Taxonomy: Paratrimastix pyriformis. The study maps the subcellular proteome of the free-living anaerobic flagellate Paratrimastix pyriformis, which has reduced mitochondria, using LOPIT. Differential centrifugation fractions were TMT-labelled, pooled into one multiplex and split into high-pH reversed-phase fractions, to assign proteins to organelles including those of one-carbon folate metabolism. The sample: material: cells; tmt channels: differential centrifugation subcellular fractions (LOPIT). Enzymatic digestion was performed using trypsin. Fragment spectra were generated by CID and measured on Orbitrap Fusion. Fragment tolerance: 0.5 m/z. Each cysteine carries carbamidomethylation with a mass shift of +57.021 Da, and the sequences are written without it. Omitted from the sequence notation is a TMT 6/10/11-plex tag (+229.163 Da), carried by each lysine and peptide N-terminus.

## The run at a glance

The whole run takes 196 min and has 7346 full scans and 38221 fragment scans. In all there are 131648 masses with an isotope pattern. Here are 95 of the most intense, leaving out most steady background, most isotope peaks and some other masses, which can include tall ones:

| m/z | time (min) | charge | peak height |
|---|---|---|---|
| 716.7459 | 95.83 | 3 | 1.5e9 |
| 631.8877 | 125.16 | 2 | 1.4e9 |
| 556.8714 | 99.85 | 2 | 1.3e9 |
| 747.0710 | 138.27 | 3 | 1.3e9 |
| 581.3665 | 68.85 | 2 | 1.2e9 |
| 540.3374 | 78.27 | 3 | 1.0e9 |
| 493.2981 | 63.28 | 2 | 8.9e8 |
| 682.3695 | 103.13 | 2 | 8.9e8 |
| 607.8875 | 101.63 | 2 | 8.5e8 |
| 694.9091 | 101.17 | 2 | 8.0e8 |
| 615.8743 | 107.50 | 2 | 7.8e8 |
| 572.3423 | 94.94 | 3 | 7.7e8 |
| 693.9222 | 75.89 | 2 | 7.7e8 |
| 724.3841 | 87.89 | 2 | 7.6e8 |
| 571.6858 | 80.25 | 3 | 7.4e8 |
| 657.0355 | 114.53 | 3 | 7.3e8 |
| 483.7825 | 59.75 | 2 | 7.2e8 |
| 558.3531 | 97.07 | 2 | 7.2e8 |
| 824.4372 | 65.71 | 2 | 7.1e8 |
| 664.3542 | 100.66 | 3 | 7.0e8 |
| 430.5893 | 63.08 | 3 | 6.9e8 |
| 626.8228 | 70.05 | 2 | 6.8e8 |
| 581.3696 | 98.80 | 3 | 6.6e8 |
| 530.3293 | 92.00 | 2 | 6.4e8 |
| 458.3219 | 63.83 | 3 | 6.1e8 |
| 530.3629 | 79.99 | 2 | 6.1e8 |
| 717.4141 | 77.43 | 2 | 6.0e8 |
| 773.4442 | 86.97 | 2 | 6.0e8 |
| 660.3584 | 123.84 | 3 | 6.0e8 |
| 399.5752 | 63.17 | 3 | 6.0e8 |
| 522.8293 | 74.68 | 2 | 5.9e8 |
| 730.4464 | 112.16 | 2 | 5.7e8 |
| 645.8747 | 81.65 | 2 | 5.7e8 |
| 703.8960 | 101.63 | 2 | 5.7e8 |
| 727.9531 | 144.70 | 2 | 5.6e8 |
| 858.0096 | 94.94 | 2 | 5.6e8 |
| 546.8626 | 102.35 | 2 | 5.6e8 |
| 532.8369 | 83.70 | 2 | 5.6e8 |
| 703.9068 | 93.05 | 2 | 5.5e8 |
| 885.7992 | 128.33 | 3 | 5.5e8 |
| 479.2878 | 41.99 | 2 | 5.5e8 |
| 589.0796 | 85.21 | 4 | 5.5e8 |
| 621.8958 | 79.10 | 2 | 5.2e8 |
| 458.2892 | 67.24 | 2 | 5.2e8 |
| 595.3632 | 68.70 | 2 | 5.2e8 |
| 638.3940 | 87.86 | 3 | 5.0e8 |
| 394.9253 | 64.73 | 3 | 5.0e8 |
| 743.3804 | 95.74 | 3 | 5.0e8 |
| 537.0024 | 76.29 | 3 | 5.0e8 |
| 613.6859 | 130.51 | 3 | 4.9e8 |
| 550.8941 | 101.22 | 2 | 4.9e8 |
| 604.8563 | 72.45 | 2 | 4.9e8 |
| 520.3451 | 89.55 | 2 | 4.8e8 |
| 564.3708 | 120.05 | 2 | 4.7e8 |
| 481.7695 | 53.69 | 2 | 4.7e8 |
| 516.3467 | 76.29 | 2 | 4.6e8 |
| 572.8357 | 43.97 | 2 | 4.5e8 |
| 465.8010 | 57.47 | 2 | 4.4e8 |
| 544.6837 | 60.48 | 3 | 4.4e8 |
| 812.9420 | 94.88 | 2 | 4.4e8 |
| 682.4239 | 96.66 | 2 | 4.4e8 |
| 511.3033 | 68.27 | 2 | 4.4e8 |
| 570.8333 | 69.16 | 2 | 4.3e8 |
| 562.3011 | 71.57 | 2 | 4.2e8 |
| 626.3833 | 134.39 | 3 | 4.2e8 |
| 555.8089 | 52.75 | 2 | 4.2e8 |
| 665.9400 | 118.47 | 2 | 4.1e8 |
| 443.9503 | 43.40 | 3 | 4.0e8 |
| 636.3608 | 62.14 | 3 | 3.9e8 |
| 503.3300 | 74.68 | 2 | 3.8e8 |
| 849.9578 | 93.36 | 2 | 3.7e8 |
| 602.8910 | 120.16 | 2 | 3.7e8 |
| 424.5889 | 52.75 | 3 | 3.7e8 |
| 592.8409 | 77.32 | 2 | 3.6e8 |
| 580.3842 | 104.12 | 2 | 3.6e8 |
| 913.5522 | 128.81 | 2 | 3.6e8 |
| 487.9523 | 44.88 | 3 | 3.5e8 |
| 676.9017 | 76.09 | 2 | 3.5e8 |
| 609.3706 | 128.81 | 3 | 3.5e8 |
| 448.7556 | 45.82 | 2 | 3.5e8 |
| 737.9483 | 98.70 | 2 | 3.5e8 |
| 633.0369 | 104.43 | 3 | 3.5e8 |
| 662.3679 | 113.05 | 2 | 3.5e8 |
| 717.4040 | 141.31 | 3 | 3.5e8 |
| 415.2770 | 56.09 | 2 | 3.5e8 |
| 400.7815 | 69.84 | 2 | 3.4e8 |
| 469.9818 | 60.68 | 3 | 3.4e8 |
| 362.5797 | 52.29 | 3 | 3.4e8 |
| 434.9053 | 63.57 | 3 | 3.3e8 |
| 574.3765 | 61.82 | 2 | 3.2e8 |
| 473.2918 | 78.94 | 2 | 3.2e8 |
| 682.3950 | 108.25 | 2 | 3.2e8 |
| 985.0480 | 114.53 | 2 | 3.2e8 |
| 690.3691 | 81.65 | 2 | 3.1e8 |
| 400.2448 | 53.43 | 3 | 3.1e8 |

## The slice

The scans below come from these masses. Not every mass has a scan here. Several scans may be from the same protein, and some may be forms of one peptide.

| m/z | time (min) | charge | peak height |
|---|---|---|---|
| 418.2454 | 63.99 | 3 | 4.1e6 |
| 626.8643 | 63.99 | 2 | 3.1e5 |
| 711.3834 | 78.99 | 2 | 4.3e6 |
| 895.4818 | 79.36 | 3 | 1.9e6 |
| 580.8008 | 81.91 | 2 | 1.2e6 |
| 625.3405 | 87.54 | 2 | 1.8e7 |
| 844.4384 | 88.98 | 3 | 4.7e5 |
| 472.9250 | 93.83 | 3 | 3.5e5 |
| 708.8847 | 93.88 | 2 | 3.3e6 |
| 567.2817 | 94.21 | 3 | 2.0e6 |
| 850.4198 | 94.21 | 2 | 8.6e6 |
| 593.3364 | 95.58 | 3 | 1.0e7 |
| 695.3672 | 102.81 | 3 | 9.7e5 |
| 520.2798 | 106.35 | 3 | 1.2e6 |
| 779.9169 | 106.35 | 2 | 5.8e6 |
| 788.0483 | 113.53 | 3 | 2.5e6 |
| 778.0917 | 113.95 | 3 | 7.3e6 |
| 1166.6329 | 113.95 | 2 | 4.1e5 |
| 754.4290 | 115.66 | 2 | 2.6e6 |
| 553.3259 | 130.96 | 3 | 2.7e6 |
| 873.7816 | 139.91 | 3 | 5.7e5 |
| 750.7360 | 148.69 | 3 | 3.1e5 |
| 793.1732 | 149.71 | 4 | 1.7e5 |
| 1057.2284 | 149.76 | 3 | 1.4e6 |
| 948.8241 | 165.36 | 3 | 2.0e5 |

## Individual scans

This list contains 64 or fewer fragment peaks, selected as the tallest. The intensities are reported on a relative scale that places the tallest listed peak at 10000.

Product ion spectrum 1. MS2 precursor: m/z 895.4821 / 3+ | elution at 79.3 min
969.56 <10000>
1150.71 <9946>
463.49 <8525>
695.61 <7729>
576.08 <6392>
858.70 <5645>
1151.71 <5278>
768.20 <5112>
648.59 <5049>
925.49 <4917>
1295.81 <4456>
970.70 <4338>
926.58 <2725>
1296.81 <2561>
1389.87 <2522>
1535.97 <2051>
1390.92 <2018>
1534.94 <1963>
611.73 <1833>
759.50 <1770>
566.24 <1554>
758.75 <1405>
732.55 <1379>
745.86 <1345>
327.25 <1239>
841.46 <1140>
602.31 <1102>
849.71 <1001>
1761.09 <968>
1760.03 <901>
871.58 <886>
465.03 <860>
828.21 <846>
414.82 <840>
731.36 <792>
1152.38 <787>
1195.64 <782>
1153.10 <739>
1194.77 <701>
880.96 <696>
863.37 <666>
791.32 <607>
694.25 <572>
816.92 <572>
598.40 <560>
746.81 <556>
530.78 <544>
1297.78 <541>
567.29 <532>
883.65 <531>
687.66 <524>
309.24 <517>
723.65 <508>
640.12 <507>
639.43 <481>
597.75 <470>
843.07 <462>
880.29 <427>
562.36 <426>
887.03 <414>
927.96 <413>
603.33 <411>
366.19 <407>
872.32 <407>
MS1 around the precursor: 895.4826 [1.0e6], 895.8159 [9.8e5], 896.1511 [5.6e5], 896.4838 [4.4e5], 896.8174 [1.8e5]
Best candidate: EAATPAAQPGATPAAPQPPPEEK
Match confidence: 90%
Source protein: 26S proteasome non-ATPase regulatory subunit 7 B (PAPYR_5107, A0ABQ8UIJ9)
Assigned peaks:
mz,ion
414.82,y(5)++
463.49,y(6)++
562.36,b(10)++
576.08,y(8)++
602.31,b(4)
603.33,b(4) isotope
611.73,y(9)++
639.43,b(12)-H2O++
648.59,b(12)++
695.61,y(11)++
723.65,b(14)-H2O++
731.36,y(4)
732.55,b(14)++
745.86,y(12)++
768.20,b(15)++
841.46,b(7)
849.71,y(15)-H2O++
858.70,y(15)++
871.58,b(17)-H2O++
925.49,y(6)
926.58,y(6) isotope
969.56,b(8)
970.70,b(8) isotope
1150.71,y(8)
1151.71,y(8) isotope
1194.77,b(11)
1295.81,b(12)
1296.81,b(12) isotope
1389.87,y(11)
1390.92,y(11) isotope
1534.94,b(15)
1535.97,b(15) isotope
1760.03,b(17)
1761.09,b(17) isotope

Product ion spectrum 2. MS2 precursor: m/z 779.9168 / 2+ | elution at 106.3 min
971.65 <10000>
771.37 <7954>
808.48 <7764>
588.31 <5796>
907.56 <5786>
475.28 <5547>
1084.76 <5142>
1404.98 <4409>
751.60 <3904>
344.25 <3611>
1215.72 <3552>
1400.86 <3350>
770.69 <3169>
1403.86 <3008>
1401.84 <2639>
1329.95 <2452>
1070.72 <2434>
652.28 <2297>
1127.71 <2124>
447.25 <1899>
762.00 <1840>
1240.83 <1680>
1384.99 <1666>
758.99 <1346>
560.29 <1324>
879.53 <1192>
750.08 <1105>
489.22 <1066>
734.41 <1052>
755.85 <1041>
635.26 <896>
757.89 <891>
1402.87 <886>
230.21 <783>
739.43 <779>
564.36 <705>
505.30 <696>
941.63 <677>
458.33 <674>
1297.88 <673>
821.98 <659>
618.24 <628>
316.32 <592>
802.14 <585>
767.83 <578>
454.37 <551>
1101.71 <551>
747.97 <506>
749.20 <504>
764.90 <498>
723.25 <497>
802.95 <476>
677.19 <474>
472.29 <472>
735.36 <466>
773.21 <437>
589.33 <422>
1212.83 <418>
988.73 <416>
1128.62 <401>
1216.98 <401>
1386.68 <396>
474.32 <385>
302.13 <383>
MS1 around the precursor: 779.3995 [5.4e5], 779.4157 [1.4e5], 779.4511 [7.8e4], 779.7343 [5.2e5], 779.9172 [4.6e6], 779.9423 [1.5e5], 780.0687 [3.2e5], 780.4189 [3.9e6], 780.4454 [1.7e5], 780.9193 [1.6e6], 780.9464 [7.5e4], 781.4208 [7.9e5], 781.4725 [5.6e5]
Best candidate: NMIYGVYGLGSR
Match confidence: 99%
Source protein: Fatty acyl-CoA synthetase A (PAPYR_5123, A0ABQ8UKW5)
Assigned peaks:
mz,ion
302.13,y(3)-NH3
316.32,a(1)
344.25,b(1)
447.25,a(2)
458.33,b(2)-NH3
472.29,y(5)-NH3
475.28,b(2)
489.22,y(5)
560.29,a(3)
588.31,b(3)
589.33,b(3) isotope
652.28,y(6)
734.41,b(4)-NH3 or y(7)-NH3
751.60,y(7) or b(4)
771.37,prec-H2O++
808.48,y(8) or b(5)
879.53,a(6)
907.56,b(6)
971.65,y(9)
1070.72,b(7)
1084.76,y(10)
1127.71,b(8)
1128.62,b(8) isotope
1212.83,a(9)
1215.72,y(11)
1240.83,b(9)
1297.88,b(10)
1384.99,b(11)

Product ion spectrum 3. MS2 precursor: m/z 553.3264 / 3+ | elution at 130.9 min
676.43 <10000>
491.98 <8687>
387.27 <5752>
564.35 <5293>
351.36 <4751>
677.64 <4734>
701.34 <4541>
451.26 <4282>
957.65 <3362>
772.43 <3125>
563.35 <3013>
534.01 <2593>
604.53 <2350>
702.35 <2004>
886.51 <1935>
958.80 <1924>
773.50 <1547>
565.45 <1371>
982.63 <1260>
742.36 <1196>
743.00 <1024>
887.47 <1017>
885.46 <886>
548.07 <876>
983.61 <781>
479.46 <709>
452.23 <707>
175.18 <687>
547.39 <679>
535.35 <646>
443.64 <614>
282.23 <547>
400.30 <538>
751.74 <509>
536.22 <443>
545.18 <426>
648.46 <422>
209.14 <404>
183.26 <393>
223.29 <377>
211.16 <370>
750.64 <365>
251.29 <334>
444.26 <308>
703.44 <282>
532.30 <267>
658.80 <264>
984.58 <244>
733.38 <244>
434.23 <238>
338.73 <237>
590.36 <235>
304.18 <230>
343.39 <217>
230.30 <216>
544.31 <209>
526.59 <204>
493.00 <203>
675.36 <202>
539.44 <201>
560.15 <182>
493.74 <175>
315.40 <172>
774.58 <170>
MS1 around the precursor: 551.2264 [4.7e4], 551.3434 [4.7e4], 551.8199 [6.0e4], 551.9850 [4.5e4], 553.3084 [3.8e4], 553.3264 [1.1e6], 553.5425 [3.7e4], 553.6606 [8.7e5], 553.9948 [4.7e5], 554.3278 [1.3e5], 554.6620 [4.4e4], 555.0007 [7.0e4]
Best candidate: IGYLPLAHIFER
Match confidence: 99%
Source protein: Fatty acyl-CoA synthetase A (PAPYR_5123, A0ABQ8UKW5)
Assigned peaks:
mz,ion
175.18,y(1)
304.18,y(2)
343.39,b(1)
351.36,y(5)++
400.30,b(2)
451.26,y(3)
452.23,y(3) isotope
479.46,b(7)++
491.98,y(8)++
535.35,a(3)
548.07,b(8)++
563.35,b(3)
564.35,y(4)
565.45,y(4) isotope
604.53,b(9)++
648.46,a(4)
676.43,b(4)
701.34,y(5)
702.35,y(5) isotope
742.36,b(11)++
772.43,y(6)
885.46,y(7)
886.51,b(6)
887.47,b(6) isotope
957.65,b(7)
958.80,b(7) isotope
982.63,y(8)
983.61,y(8) isotope

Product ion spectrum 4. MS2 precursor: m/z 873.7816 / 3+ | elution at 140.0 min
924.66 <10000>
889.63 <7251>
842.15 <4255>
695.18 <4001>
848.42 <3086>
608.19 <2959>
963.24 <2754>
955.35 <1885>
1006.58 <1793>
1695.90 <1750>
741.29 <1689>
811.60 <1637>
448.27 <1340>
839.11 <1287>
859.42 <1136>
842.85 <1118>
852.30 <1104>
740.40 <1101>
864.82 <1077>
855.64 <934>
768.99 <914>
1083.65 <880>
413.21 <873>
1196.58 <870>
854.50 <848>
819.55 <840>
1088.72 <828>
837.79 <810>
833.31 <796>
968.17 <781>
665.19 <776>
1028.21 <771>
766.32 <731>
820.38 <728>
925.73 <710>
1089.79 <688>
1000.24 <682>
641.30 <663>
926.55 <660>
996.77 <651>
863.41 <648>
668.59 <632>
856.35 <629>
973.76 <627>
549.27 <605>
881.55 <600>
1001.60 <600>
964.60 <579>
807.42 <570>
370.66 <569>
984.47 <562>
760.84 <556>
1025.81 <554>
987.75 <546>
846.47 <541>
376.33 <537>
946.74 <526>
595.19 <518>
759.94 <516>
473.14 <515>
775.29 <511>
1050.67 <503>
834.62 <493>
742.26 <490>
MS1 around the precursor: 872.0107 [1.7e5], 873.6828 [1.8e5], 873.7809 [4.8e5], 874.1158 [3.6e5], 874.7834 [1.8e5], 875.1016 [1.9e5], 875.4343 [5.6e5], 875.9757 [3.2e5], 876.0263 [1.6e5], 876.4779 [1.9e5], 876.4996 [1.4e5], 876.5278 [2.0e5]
Best candidate: GPVTGVAIPEDASLQLFSCSADR
Match confidence: 99%
Source protein: U3 small nucleolar RNA-interacting protein 2 (PAPYR_4354, A0ABQ8UQ03)
Assigned peaks:
mz,ion
448.27,y(4)
608.19,y(5)
641.30,b(5)
695.18,y(6)
740.40,b(6)
759.94,b(14)-H2O++
768.99,b(14)++
811.60,b(7)
833.31,b(15)++
842.15,y(7)
848.42,y(15)++
889.63,b(16)++
924.66,b(8)
925.73,b(8) isotope
955.35,y(8)
963.24,b(17)++
1006.58,b(18)++
1083.65,y(9)
1196.58,y(10)
1695.90,y(15)

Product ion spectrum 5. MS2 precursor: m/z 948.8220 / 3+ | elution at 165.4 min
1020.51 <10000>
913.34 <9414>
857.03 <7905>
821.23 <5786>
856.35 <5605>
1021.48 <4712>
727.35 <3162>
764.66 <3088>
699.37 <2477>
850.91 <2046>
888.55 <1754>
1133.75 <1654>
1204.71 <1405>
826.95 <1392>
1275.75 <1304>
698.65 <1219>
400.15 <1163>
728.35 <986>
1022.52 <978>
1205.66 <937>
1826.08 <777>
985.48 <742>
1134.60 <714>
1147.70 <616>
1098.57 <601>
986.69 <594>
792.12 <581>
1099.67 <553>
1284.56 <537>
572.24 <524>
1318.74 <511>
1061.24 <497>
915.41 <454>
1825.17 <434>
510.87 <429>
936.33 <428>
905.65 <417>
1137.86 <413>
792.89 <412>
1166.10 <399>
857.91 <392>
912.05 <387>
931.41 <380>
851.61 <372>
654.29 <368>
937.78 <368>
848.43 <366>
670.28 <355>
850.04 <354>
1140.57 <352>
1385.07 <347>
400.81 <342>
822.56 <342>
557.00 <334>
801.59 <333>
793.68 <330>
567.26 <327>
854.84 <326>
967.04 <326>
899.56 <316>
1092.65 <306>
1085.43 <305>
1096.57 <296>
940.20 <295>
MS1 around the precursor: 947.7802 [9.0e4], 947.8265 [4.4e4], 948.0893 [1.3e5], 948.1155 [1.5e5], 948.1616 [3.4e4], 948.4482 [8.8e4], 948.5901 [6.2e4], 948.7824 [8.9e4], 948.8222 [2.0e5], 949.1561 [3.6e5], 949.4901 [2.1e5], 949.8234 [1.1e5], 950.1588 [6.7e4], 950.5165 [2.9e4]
Best candidate: EALAIPDSEQLMLAIPMGYGDPAGR
Match confidence: 90%
Source protein: Nitroreductase family protein (PAPYR_7250, A0ABQ8UFY8)
Assigned peaks:
mz,ion
400.15,y(4)
510.87,y(10)++
572.24,y(6)
699.37,a(5) or b(11)++
727.35,b(5)
728.35,b(5) isotope
764.66,b(12)++
821.23,b(13)++
856.35,b(14)++
913.34,b(15)++
1020.51,y(10)
1021.48,y(10) isotope
1133.75,y(11)
1134.60,y(11) isotope
1204.71,y(12)
1205.66,y(12) isotope
1825.17,b(15)

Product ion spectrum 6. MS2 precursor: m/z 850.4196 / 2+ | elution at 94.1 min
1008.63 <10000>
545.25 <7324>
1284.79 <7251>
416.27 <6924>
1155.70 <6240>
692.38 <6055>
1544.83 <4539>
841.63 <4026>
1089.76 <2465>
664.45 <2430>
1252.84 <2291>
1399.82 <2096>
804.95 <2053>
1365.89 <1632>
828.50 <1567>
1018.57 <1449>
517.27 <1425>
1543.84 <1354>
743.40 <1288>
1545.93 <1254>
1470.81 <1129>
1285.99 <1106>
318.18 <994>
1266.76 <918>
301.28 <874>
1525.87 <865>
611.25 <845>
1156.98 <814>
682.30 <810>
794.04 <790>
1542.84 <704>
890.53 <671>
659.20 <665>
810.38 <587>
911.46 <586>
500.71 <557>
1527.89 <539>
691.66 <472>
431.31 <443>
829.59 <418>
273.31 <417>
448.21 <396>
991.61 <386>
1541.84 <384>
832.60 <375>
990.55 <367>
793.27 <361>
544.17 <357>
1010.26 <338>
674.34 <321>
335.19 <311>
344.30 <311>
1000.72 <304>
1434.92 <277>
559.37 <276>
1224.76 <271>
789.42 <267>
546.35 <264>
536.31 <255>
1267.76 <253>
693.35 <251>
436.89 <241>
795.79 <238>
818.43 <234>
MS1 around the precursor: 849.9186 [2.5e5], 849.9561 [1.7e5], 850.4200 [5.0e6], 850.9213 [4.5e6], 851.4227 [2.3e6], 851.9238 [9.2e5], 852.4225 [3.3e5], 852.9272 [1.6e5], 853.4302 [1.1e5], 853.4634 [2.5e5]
Best candidate: ADEFPTQAYICR
Match confidence: 99%
Source protein: 26S proteasome non-ATPase regulatory subunit 7 B (PAPYR_5107, A0ABQ8UIJ9)
Assigned peaks:
mz,ion
273.31,a(1)
301.28,b(1)
318.18,y(2)-NH3
335.19,y(2)
416.27,b(2)
431.31,y(3)-NH3
448.21,y(3)
517.27,a(3)
545.25,b(3)
546.35,b(3) isotope
611.25,y(4)
664.45,a(4) or y(5)-H2O
674.34,b(4)-H2O
682.30,y(5)
692.38,b(4)
693.35,b(4) isotope
789.42,b(5)
810.38,y(6)
841.63,prec-H2O++
890.53,b(6)
911.46,y(7)
991.61,y(8)-NH3
1000.72,b(7)-H2O
1008.63,y(8)
1018.57,b(7)
1089.76,b(8)
1155.70,y(9)
1224.76,a(9)
1252.84,b(9)
1266.76,y(10)-H2O
1284.79,y(10)
1285.99,y(10) isotope
1365.89,b(10)
1399.82,y(11)
1525.87,b(11)

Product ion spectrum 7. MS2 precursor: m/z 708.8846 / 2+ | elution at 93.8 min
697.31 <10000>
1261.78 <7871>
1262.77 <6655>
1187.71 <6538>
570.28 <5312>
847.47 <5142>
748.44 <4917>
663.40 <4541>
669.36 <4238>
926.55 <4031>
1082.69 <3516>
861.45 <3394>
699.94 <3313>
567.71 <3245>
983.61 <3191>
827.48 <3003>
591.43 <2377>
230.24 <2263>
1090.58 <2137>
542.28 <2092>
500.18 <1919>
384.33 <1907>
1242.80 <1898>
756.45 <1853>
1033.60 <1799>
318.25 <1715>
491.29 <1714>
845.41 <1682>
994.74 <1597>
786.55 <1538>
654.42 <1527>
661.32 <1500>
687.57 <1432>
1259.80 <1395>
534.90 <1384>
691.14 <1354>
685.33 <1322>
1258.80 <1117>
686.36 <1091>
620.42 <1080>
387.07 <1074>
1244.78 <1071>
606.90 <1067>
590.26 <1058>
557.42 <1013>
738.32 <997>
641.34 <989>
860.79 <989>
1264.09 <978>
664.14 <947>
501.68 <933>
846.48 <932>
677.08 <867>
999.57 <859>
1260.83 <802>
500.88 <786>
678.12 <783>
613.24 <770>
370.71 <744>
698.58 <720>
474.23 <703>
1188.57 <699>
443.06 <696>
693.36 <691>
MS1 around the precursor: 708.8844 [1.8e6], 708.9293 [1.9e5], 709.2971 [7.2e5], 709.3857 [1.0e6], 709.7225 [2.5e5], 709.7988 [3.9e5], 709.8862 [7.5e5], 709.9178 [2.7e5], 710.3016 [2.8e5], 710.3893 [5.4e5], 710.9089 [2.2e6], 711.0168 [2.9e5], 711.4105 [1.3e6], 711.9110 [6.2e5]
Best candidate: PGWVSAVGVCR
Match confidence: 99%
Source protein: U3 small nucleolar RNA-interacting protein 2 (PAPYR_4354, A0ABQ8UQ03)
Assigned peaks:
mz,ion
318.25,y(2)-NH3
384.33,b(2)
474.23,y(4)-NH3
491.29,y(4)
542.28,a(3)
570.28,b(3)
590.26,y(5)
641.34,a(4)
661.32,y(6)
669.36,b(4)
699.94,prec-H2O++
748.44,y(7)
756.45,b(5)
827.48,b(6)
847.47,y(8)
926.55,b(7)
983.61,b(8)
1033.60,y(9)
1082.69,b(9)
1090.58,y(10)
1242.80,b(10)

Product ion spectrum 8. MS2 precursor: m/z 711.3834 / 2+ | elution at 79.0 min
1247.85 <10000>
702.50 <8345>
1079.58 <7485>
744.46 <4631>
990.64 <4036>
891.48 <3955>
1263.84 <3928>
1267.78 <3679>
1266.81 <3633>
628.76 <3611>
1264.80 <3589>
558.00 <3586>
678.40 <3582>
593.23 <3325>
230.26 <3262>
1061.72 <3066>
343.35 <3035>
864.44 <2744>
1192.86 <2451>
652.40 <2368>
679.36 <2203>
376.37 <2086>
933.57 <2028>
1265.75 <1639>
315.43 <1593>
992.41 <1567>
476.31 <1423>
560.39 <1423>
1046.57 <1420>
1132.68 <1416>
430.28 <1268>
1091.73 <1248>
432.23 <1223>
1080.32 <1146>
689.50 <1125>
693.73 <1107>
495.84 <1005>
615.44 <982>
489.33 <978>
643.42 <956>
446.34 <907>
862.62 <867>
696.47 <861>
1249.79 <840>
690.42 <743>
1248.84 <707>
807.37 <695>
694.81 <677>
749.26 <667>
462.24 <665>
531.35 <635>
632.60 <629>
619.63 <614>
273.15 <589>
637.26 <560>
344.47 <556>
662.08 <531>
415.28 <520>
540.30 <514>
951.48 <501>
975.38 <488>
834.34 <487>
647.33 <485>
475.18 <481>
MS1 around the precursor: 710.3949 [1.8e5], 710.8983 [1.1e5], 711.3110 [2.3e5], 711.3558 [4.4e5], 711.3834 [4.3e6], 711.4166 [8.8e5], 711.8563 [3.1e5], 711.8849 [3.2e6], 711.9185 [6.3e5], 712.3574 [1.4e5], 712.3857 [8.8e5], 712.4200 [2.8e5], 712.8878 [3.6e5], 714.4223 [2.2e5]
Best candidate: LSQGEFVAADR
Match confidence: 99%
Source protein: Fatty acyl-CoA synthetase A (PAPYR_5123, A0ABQ8UKW5)
Assigned peaks:
mz,ion
273.15,y(2)-NH3
315.43,a(1)
343.35,b(1)
415.28,y(4)-NH3
430.28,b(2)
432.23,y(4)
531.35,y(5)
615.44,b(4)
678.40,y(6)
702.50,prec-H2O++
744.46,b(5)
807.37,y(7)
864.44,y(8)
891.48,b(6)
990.64,b(7)
992.41,y(9)
1061.72,b(8)
1079.58,y(10)
1132.68,b(9)

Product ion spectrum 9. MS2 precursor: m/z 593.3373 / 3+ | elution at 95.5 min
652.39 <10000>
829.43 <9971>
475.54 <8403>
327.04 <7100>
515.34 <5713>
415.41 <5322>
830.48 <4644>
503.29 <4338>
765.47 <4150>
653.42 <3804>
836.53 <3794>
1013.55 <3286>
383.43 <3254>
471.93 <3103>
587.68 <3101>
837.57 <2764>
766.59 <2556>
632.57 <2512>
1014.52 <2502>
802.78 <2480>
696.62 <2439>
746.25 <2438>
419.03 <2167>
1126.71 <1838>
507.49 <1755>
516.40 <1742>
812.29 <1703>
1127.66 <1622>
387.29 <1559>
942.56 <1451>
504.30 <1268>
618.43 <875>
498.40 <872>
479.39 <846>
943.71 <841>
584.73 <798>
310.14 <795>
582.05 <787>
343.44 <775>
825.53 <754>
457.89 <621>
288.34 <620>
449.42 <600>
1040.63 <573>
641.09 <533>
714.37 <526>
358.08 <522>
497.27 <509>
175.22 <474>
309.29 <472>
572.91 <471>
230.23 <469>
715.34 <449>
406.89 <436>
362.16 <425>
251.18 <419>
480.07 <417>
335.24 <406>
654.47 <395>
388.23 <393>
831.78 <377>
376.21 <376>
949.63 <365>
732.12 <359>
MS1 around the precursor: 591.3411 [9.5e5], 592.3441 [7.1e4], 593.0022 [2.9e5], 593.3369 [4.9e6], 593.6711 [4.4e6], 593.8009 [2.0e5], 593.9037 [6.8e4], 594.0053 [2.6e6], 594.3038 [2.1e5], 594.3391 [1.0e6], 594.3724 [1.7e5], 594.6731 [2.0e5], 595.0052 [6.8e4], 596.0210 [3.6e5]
Best candidate: ICPNDLAIHQVLR
Match confidence: 99%
Source protein: 26S proteasome non-ATPase regulatory subunit 7 B (PAPYR_5107, A0ABQ8UIJ9)
Assigned peaks:
mz,ion
175.22,y(1)
288.34,y(2)
383.43,y(6)++
387.29,y(3)
388.23,y(3) isotope
415.41,b(5)++
419.03,y(7)++
471.93,b(6)++
475.54,y(8)++
479.39,y(12)+++
497.27,y(4)-H2O
498.40,b(7)-H2O++ or y(4)-NH3
503.29,b(2)
504.30,b(2) isotope
507.49,b(7)++
515.34,y(4)
516.40,y(4) isotope
587.68,prec-H2O+++
632.57,b(9)++
652.39,y(5)
653.42,y(5) isotope
696.62,b(10)++
714.37,b(4)
746.25,b(11)++
765.47,y(6)
766.59,y(6) isotope
802.78,b(12)++
812.29,b(5)-NH3
829.43,b(5)
830.48,b(5) isotope
836.53,y(7)
942.56,b(6)
943.71,b(6) isotope
949.63,y(8)
1013.55,b(7)
1014.52,b(7) isotope
1126.71,b(8)
1127.66,b(8) isotope

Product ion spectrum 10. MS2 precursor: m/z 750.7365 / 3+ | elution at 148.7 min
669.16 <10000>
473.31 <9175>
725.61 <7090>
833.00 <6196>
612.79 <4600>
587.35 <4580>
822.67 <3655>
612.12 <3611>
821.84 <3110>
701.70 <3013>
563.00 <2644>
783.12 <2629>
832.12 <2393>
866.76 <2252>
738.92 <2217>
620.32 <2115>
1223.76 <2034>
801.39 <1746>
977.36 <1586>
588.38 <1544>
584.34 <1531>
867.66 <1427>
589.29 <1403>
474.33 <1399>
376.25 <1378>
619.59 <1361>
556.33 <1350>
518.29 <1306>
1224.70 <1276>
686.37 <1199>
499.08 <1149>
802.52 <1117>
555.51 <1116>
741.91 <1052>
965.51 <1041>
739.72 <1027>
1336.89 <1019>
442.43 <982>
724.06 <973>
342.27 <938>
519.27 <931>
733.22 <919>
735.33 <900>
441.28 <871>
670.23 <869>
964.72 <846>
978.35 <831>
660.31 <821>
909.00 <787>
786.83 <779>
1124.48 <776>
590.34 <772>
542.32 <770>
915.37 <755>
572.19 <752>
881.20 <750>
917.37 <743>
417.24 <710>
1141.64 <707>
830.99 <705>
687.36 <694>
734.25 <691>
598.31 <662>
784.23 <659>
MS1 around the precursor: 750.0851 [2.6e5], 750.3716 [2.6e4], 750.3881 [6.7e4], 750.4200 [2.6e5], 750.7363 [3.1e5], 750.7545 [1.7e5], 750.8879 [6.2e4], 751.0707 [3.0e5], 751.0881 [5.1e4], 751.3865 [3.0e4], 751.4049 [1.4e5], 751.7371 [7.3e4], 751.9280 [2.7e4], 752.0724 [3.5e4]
Best candidate: M[+15.9949]CDDPIFVIIDVNPK
Match confidence: 99%
Source protein: 26S proteasome non-ATPase regulatory subunit 7 B (PAPYR_5107, A0ABQ8UIJ9)
Assigned peaks:
mz,ion
376.25,y(1)
473.31,y(2)
474.33,y(2) isotope
563.00,b(7)++
587.35,y(3)
588.38,y(3) isotope
612.12,b(8)++
669.16,b(9)++
686.37,y(4)
687.36,y(4) isotope
725.61,b(10)++
783.12,b(11)++
801.39,y(5)
802.52,y(5) isotope
977.36,b(6)
978.35,b(6) isotope
1124.48,b(7)

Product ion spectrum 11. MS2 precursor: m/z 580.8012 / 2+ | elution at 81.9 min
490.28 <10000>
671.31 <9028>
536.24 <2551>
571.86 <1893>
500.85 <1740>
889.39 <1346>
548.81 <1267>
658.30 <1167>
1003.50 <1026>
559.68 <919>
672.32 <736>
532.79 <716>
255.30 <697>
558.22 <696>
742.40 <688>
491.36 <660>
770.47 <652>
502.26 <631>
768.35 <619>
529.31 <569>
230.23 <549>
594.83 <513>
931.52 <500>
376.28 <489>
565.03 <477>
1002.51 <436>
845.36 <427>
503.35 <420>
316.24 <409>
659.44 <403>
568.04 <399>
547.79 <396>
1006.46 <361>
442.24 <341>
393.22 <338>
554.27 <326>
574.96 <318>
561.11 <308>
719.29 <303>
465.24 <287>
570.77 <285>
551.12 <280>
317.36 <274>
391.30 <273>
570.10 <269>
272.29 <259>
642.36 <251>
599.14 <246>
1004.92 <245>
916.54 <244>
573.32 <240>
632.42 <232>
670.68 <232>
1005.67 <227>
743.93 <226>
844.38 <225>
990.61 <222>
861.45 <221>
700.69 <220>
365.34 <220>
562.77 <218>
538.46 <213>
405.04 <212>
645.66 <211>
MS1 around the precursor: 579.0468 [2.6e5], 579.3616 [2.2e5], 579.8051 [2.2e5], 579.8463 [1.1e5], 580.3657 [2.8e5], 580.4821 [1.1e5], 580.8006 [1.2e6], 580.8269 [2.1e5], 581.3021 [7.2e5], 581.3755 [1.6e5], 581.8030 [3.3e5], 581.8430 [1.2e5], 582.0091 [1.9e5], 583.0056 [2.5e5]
Best candidate: unknown

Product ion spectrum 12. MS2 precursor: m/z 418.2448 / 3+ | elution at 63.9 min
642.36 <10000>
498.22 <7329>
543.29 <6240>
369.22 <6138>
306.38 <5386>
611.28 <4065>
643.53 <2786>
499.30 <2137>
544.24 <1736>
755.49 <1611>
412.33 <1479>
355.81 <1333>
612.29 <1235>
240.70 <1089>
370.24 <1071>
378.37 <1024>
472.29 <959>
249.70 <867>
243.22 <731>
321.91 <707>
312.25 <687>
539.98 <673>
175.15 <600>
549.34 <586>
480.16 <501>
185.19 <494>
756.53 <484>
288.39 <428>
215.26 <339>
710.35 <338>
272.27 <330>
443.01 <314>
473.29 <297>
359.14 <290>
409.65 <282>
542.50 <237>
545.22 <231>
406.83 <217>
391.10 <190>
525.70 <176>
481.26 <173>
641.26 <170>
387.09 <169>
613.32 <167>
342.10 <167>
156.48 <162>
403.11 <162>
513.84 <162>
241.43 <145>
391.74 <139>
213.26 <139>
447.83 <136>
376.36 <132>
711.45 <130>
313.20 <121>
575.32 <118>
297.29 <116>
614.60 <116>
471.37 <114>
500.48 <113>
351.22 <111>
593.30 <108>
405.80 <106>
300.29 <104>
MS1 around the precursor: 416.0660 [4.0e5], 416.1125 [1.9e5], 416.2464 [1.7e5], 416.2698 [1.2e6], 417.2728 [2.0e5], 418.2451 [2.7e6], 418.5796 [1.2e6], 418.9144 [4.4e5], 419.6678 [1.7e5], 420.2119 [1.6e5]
Best candidate: EIAVLEGHR
Match confidence: 99%
Source protein: U3 small nucleolar RNA-interacting protein 2 (PAPYR_4354, A0ABQ8UQ03)
Assigned peaks:
mz,ion
175.15,y(1)
185.19,y(3)++
240.70,y(4)-H2O++
249.70,y(4)++
306.38,y(5)++
312.25,y(2)
321.91,b(4)++
355.81,y(6)++
359.14,b(1)
369.22,y(3)
370.24,y(3) isotope
378.37,b(5)++
412.33,prec-H2O+++
443.01,b(6)++
472.29,b(2)
473.29,b(2) isotope
498.22,y(4)
499.30,y(4) isotope
539.98,b(8)++
543.29,b(3)
544.24,b(3) isotope
611.28,y(5)
612.29,y(5) isotope
642.36,b(4)
643.53,b(4) isotope
710.35,y(6)
711.45,y(6) isotope
755.49,b(5)
756.53,b(5) isotope

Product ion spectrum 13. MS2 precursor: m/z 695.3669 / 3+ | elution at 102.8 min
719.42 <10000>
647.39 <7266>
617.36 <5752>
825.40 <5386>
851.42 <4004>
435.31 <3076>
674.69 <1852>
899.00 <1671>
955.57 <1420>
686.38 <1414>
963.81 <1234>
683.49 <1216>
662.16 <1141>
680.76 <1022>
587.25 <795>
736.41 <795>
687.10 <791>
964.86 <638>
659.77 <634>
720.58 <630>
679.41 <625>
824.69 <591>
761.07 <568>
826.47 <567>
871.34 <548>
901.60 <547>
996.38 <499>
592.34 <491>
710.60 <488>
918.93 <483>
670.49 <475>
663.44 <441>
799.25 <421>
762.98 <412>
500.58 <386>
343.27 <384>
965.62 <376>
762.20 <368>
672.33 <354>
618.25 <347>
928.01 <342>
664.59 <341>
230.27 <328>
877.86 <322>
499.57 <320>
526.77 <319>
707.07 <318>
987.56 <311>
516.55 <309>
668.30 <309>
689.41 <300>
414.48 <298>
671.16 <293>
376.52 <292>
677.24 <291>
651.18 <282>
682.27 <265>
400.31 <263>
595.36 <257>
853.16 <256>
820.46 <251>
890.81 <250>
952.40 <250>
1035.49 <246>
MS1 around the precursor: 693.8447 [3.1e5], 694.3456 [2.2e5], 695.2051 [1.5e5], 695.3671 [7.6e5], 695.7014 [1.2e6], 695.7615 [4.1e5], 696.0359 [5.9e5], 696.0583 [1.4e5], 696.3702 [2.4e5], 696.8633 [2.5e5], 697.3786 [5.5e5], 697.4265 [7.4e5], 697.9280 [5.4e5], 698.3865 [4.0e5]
Best candidate: LYTEDTTLRDPDFIR
Match confidence: 99%
Source protein: ABC3 transporter permease C-terminal domain-containing protein (PAPYR_3178, A0ABQ8UQ25)
Assigned peaks:
mz,ion
343.27,b(1)
435.31,y(3)
516.55,y(8)++
617.36,y(10)++
647.39,y(5)
662.16,b(9)++
674.69,y(11)++
719.42,b(10)++
736.41,b(4)
825.40,b(12)++
851.42,b(5)
899.00,b(13)++
952.40,b(6)
955.57,b(14)++

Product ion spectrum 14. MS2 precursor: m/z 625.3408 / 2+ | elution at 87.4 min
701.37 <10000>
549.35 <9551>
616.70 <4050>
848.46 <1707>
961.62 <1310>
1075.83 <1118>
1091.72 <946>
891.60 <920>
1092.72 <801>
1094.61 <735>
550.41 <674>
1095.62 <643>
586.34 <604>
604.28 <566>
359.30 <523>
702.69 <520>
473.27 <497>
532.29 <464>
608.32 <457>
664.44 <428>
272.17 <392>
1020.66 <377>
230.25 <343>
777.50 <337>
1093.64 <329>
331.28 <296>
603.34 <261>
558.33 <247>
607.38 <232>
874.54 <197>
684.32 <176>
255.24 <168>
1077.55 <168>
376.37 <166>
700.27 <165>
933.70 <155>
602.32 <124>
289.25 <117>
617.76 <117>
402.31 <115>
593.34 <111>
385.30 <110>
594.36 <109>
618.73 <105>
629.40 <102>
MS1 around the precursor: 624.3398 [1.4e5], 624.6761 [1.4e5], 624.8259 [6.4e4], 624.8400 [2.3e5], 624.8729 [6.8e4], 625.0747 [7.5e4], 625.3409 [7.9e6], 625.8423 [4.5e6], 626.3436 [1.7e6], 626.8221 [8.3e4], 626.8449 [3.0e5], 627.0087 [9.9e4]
Best candidate: ENLDFINR
Match confidence: 99%
Source protein: Fatty acyl-CoA synthetase A (PAPYR_5123, A0ABQ8UKW5)
Assigned peaks:
mz,ion
272.17,y(2)-NH3
289.25,y(2)
331.28,a(1)
359.30,b(1)
402.31,y(3)
473.27,b(2)
532.29,y(4)-NH3
549.35,y(4)
550.41,y(4) isotope
558.33,a(3)
586.34,b(3)
616.70,prec-H2O++
664.44,y(5)
701.37,b(4)
777.50,y(6)
848.46,b(5)
891.60,y(7)
961.62,b(6)
1075.83,b(7)

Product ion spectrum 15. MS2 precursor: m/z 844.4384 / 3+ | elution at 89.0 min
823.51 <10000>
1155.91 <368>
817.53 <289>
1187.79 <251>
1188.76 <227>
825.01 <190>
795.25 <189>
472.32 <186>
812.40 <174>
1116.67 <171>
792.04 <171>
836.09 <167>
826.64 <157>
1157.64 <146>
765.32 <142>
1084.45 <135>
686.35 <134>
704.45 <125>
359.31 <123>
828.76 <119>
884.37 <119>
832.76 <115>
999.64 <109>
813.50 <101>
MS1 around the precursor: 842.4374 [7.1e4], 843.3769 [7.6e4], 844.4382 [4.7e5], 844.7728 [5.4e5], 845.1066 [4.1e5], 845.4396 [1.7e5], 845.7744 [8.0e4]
Best candidate: AYATELAQLCSSM[+15.9949]RPGSSK
Match confidence: 60%
Source protein: Fatty acyl-CoA synthetase A (PAPYR_5123, A0ABQ8UKW5), if the peptide is right
Assigned peaks: -

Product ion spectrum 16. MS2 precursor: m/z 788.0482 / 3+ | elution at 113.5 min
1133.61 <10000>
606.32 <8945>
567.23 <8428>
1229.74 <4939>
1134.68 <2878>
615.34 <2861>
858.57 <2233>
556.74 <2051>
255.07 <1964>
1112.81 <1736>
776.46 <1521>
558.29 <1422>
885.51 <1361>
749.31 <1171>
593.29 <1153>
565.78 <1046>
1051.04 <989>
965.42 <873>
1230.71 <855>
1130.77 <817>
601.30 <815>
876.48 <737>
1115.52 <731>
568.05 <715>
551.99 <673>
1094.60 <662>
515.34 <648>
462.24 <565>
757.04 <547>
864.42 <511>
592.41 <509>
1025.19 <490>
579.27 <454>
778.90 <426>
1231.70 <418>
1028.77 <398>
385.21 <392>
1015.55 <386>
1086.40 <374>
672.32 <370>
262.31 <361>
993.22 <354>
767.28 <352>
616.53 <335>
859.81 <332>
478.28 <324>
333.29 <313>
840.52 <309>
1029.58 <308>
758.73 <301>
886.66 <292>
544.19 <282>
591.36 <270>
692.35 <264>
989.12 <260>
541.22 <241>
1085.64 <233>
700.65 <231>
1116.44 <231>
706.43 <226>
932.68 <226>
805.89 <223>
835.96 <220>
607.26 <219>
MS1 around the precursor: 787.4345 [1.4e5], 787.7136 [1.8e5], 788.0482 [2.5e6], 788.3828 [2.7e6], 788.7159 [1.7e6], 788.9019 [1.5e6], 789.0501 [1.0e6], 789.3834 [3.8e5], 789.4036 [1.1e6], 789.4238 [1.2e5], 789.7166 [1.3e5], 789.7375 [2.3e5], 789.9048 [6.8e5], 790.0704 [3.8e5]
Best candidate: unknown

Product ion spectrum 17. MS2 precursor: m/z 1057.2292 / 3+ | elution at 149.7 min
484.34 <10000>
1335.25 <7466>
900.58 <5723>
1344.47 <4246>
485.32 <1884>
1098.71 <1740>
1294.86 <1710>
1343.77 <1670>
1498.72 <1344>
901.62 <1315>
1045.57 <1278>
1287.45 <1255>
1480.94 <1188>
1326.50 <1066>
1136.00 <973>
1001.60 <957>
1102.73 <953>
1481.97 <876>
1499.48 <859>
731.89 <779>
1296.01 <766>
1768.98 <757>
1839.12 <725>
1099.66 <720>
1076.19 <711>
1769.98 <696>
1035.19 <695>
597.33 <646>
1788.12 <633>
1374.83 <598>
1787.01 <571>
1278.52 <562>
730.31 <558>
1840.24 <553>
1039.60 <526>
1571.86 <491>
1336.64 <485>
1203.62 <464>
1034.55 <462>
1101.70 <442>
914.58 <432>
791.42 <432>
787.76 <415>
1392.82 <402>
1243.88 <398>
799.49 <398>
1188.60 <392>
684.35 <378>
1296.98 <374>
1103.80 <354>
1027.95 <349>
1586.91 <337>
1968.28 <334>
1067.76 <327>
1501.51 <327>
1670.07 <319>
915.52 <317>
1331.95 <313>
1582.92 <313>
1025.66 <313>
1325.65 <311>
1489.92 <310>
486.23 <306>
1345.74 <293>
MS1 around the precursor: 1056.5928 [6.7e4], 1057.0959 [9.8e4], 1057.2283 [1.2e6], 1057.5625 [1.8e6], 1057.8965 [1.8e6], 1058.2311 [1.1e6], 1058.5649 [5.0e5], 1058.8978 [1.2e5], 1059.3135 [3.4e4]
Best candidate: LEEEGIPTPVSVTSGLQTTSDDSLPLVR
Match confidence: 99%
Source protein: ABC3 transporter permease C-terminal domain-containing protein (PAPYR_3178, A0ABQ8UQ25)
Assigned peaks:
mz,ion
484.34,y(4)
485.32,y(4) isotope
799.49,y(7)
900.58,b(6)
901.62,b(6) isotope
914.58,y(8)
915.52,y(8) isotope
1001.60,y(9)
1025.66,b(18)-H2O++
1076.19,b(19)-H2O++
1098.71,b(8)
1099.66,b(8) isotope
1102.73,y(10)
1103.80,y(10) isotope
1136.00,y(22)++
1203.62,y(11)
1243.88,b(22)++
1287.45,b(23)++
1294.86,b(10)
1296.01,b(10) isotope
1343.77,b(24)++
1480.94,b(12)
1481.97,b(12) isotope
1498.72,b(27)++
1571.86,y(15)-NH3
1839.12,b(16)
1840.24,b(16) isotope

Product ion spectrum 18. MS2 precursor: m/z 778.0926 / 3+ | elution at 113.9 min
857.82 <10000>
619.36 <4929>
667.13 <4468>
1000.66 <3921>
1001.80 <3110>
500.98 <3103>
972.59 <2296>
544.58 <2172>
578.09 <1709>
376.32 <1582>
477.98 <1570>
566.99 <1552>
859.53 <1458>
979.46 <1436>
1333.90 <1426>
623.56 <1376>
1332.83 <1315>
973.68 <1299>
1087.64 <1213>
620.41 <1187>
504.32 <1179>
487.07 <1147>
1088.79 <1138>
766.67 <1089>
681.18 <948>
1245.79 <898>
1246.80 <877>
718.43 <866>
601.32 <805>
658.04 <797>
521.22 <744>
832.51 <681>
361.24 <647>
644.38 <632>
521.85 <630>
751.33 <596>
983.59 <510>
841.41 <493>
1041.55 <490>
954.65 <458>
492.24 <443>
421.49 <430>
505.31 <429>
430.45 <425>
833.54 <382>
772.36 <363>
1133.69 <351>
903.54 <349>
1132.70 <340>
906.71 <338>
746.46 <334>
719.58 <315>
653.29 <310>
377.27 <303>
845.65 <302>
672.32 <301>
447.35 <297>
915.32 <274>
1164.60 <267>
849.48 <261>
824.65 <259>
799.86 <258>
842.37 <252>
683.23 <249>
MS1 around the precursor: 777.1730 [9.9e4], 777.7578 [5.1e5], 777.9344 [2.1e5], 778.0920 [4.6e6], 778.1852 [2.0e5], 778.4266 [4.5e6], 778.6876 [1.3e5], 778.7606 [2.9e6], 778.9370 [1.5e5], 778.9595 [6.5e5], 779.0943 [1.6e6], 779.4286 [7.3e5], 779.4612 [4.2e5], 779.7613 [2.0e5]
Best candidate: TVDVQSICLSPANVDGAK
Match confidence: 99%
Source protein: U3 small nucleolar RNA-interacting protein 2 (PAPYR_4354, A0ABQ8UQ03)
Assigned peaks:
mz,ion
376.32,y(1)
377.27,y(1) isotope
447.35,y(2)
500.98,y(8)++
504.32,y(3)
505.31,y(3) isotope
544.58,y(9)++
566.99,b(8)++
601.32,y(10)++ or y(4)-H2O
619.36,y(4)
620.41,y(4) isotope
623.56,b(9)++
644.38,b(4)
658.04,b(10)-H2O++
667.13,b(10)++
681.18,y(11)++
718.43,y(5)
719.58,y(5) isotope
832.51,y(6)
833.54,y(6) isotope
841.41,b(6)-H2O
842.37,b(6)-H2O isotope
857.82,b(14)++
859.53,b(6)
903.54,y(7)
954.65,b(7)-H2O
972.59,b(7)
973.68,b(7) isotope
979.46,b(17)++
983.59,y(8)-NH3
1000.66,y(8)
1087.64,y(9)
1132.70,b(8)
1245.79,b(9)
1246.80,b(9) isotope
1332.83,b(10)

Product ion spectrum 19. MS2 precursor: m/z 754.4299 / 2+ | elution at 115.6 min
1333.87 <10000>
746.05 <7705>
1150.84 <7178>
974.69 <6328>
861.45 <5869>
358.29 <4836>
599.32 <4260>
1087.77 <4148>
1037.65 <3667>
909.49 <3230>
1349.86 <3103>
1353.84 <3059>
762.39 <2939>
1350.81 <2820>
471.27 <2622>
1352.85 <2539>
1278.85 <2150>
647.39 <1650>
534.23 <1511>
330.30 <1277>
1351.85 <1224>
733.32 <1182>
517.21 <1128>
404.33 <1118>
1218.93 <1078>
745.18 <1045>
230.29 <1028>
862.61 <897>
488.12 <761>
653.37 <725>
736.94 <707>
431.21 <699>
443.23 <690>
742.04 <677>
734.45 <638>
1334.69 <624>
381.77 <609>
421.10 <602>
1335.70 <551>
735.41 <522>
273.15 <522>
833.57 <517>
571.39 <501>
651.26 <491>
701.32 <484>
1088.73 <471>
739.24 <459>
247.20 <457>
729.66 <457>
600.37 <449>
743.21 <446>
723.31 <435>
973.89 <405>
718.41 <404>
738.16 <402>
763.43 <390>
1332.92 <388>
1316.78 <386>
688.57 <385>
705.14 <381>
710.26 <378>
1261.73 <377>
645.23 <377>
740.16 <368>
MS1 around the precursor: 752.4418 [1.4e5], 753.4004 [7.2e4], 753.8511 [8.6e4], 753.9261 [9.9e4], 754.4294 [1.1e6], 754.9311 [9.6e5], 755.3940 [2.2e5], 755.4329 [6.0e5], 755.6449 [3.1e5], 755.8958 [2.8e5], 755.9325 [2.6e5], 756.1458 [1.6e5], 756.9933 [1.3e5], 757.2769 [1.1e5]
Best candidate: QLQYVILMDR
Match confidence: 99%
Source protein: Fatty acyl-CoA synthetase A (PAPYR_5123, A0ABQ8UKW5)
Assigned peaks:
mz,ion
273.15,y(2)-NH3
330.30,a(1)
358.29,b(1)
404.33,y(3)-NH3
421.10,y(3)
443.23,a(2)
471.27,b(2)
517.21,y(4)-NH3
534.23,y(4)
571.39,a(3)
599.32,b(3)
600.37,b(3) isotope
647.39,y(5)
762.39,b(4)
763.43,b(4) isotope
833.57,a(5)
861.45,b(5)
862.61,b(5) isotope
909.49,y(7)
974.69,b(6)
1037.65,y(8)
1087.77,b(7)
1088.73,b(7) isotope
1150.84,y(9)
1218.93,b(8)
1316.78,b(9)-NH3
1333.87,b(9)
1334.69,b(9) isotope

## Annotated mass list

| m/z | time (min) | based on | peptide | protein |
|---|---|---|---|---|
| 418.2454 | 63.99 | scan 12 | EIAVLEGHR | U3 small nucleolar RNA-interacting protein 2 (A0ABQ8UQ03) |
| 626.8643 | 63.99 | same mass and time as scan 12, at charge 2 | EIAVLEGHR | U3 small nucleolar RNA-interacting protein 2 (A0ABQ8UQ03) |
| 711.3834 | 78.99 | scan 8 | LSQGEFVAADR | Fatty acyl-CoA synthetase A (A0ABQ8UKW5) |
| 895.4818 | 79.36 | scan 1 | EAATPAAQPGATPAAPQPPPEEK | 26S proteasome non-ATPase regulatory subunit 7 B (A0ABQ8UIJ9) |
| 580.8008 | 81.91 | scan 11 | not assigned | - |
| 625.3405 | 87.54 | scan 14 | ENLDFINR | Fatty acyl-CoA synthetase A (A0ABQ8UKW5) |
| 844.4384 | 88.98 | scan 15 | AYATELAQLCSSM[+15.9949]RPGSSK (uncertain) | Fatty acyl-CoA synthetase A (A0ABQ8UKW5), if the peptide is right |
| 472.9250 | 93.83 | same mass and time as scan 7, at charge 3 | PGWVSAVGVCR | U3 small nucleolar RNA-interacting protein 2 (A0ABQ8UQ03) |
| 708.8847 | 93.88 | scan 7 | PGWVSAVGVCR | U3 small nucleolar RNA-interacting protein 2 (A0ABQ8UQ03) |
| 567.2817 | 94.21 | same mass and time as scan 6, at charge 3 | ADEFPTQAYICR | 26S proteasome non-ATPase regulatory subunit 7 B (A0ABQ8UIJ9) |
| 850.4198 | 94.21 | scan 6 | ADEFPTQAYICR | 26S proteasome non-ATPase regulatory subunit 7 B (A0ABQ8UIJ9) |
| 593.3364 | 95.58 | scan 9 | ICPNDLAIHQVLR | 26S proteasome non-ATPase regulatory subunit 7 B (A0ABQ8UIJ9) |
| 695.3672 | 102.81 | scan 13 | LYTEDTTLRDPDFIR | ABC3 transporter permease C-terminal domain-containing protein (A0ABQ8UQ25) |
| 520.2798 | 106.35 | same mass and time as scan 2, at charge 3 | NMIYGVYGLGSR | Fatty acyl-CoA synthetase A (A0ABQ8UKW5) |
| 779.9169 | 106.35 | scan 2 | NMIYGVYGLGSR | Fatty acyl-CoA synthetase A (A0ABQ8UKW5) |
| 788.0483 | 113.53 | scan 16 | not assigned | - |
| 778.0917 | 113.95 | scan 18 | TVDVQSICLSPANVDGAK | U3 small nucleolar RNA-interacting protein 2 (A0ABQ8UQ03) |
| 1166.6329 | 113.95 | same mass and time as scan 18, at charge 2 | TVDVQSICLSPANVDGAK | U3 small nucleolar RNA-interacting protein 2 (A0ABQ8UQ03) |
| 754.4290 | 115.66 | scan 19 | QLQYVILMDR | Fatty acyl-CoA synthetase A (A0ABQ8UKW5) |
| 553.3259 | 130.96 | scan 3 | IGYLPLAHIFER | Fatty acyl-CoA synthetase A (A0ABQ8UKW5) |
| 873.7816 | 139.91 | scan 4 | GPVTGVAIPEDASLQLFSCSADR | U3 small nucleolar RNA-interacting protein 2 (A0ABQ8UQ03) |
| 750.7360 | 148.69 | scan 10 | M[+15.9949]CDDPIFVIIDVNPK | 26S proteasome non-ATPase regulatory subunit 7 B (A0ABQ8UIJ9) |
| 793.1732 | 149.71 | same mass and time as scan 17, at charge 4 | LEEEGIPTPVSVTSGLQTTSDDSLPLVR | ABC3 transporter permease C-terminal domain-containing protein (A0ABQ8UQ25) |
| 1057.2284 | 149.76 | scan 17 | LEEEGIPTPVSVTSGLQTTSDDSLPLVR | ABC3 transporter permease C-terminal domain-containing protein (A0ABQ8UQ25) |
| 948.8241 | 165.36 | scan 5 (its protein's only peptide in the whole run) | EALAIPDSEQLMLAIPMGYGDPAGR | Nitroreductase family protein (A0ABQ8UFY8) (rests on one peptide) |

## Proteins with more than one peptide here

- Scans 1, 6, 9 and 10: 4 peptides of 26S proteasome non-ATPase regulatory subunit 7 B (PAPYR_5107, A0ABQ8UIJ9). These scans cover residues 126-138, 140-166 and 352-374 of its 377 residues.
- Scans 2, 3, 8, 14 and 19: 5 peptides of Fatty acyl-CoA synthetase A (PAPYR_5123, A0ABQ8UKW5). These scans cover residues 146-153, 160-169, 232-243, 254-265 and 554-564 of its 706 residues. Scan 15 may belong here too.
- Scans 4, 7, 12 and 18: 4 peptides of U3 small nucleolar RNA-interacting protein 2 (PAPYR_4354, A0ABQ8UQ03). These scans cover residues 135-152, 173-204 and 338-348 of its 578 residues.
- Scans 13 and 17: 2 peptides of ABC3 transporter permease C-terminal domain-containing protein (PAPYR_3178, A0ABQ8UQ25). These scans cover residues 364-378 and 805-832 of its 1127 residues.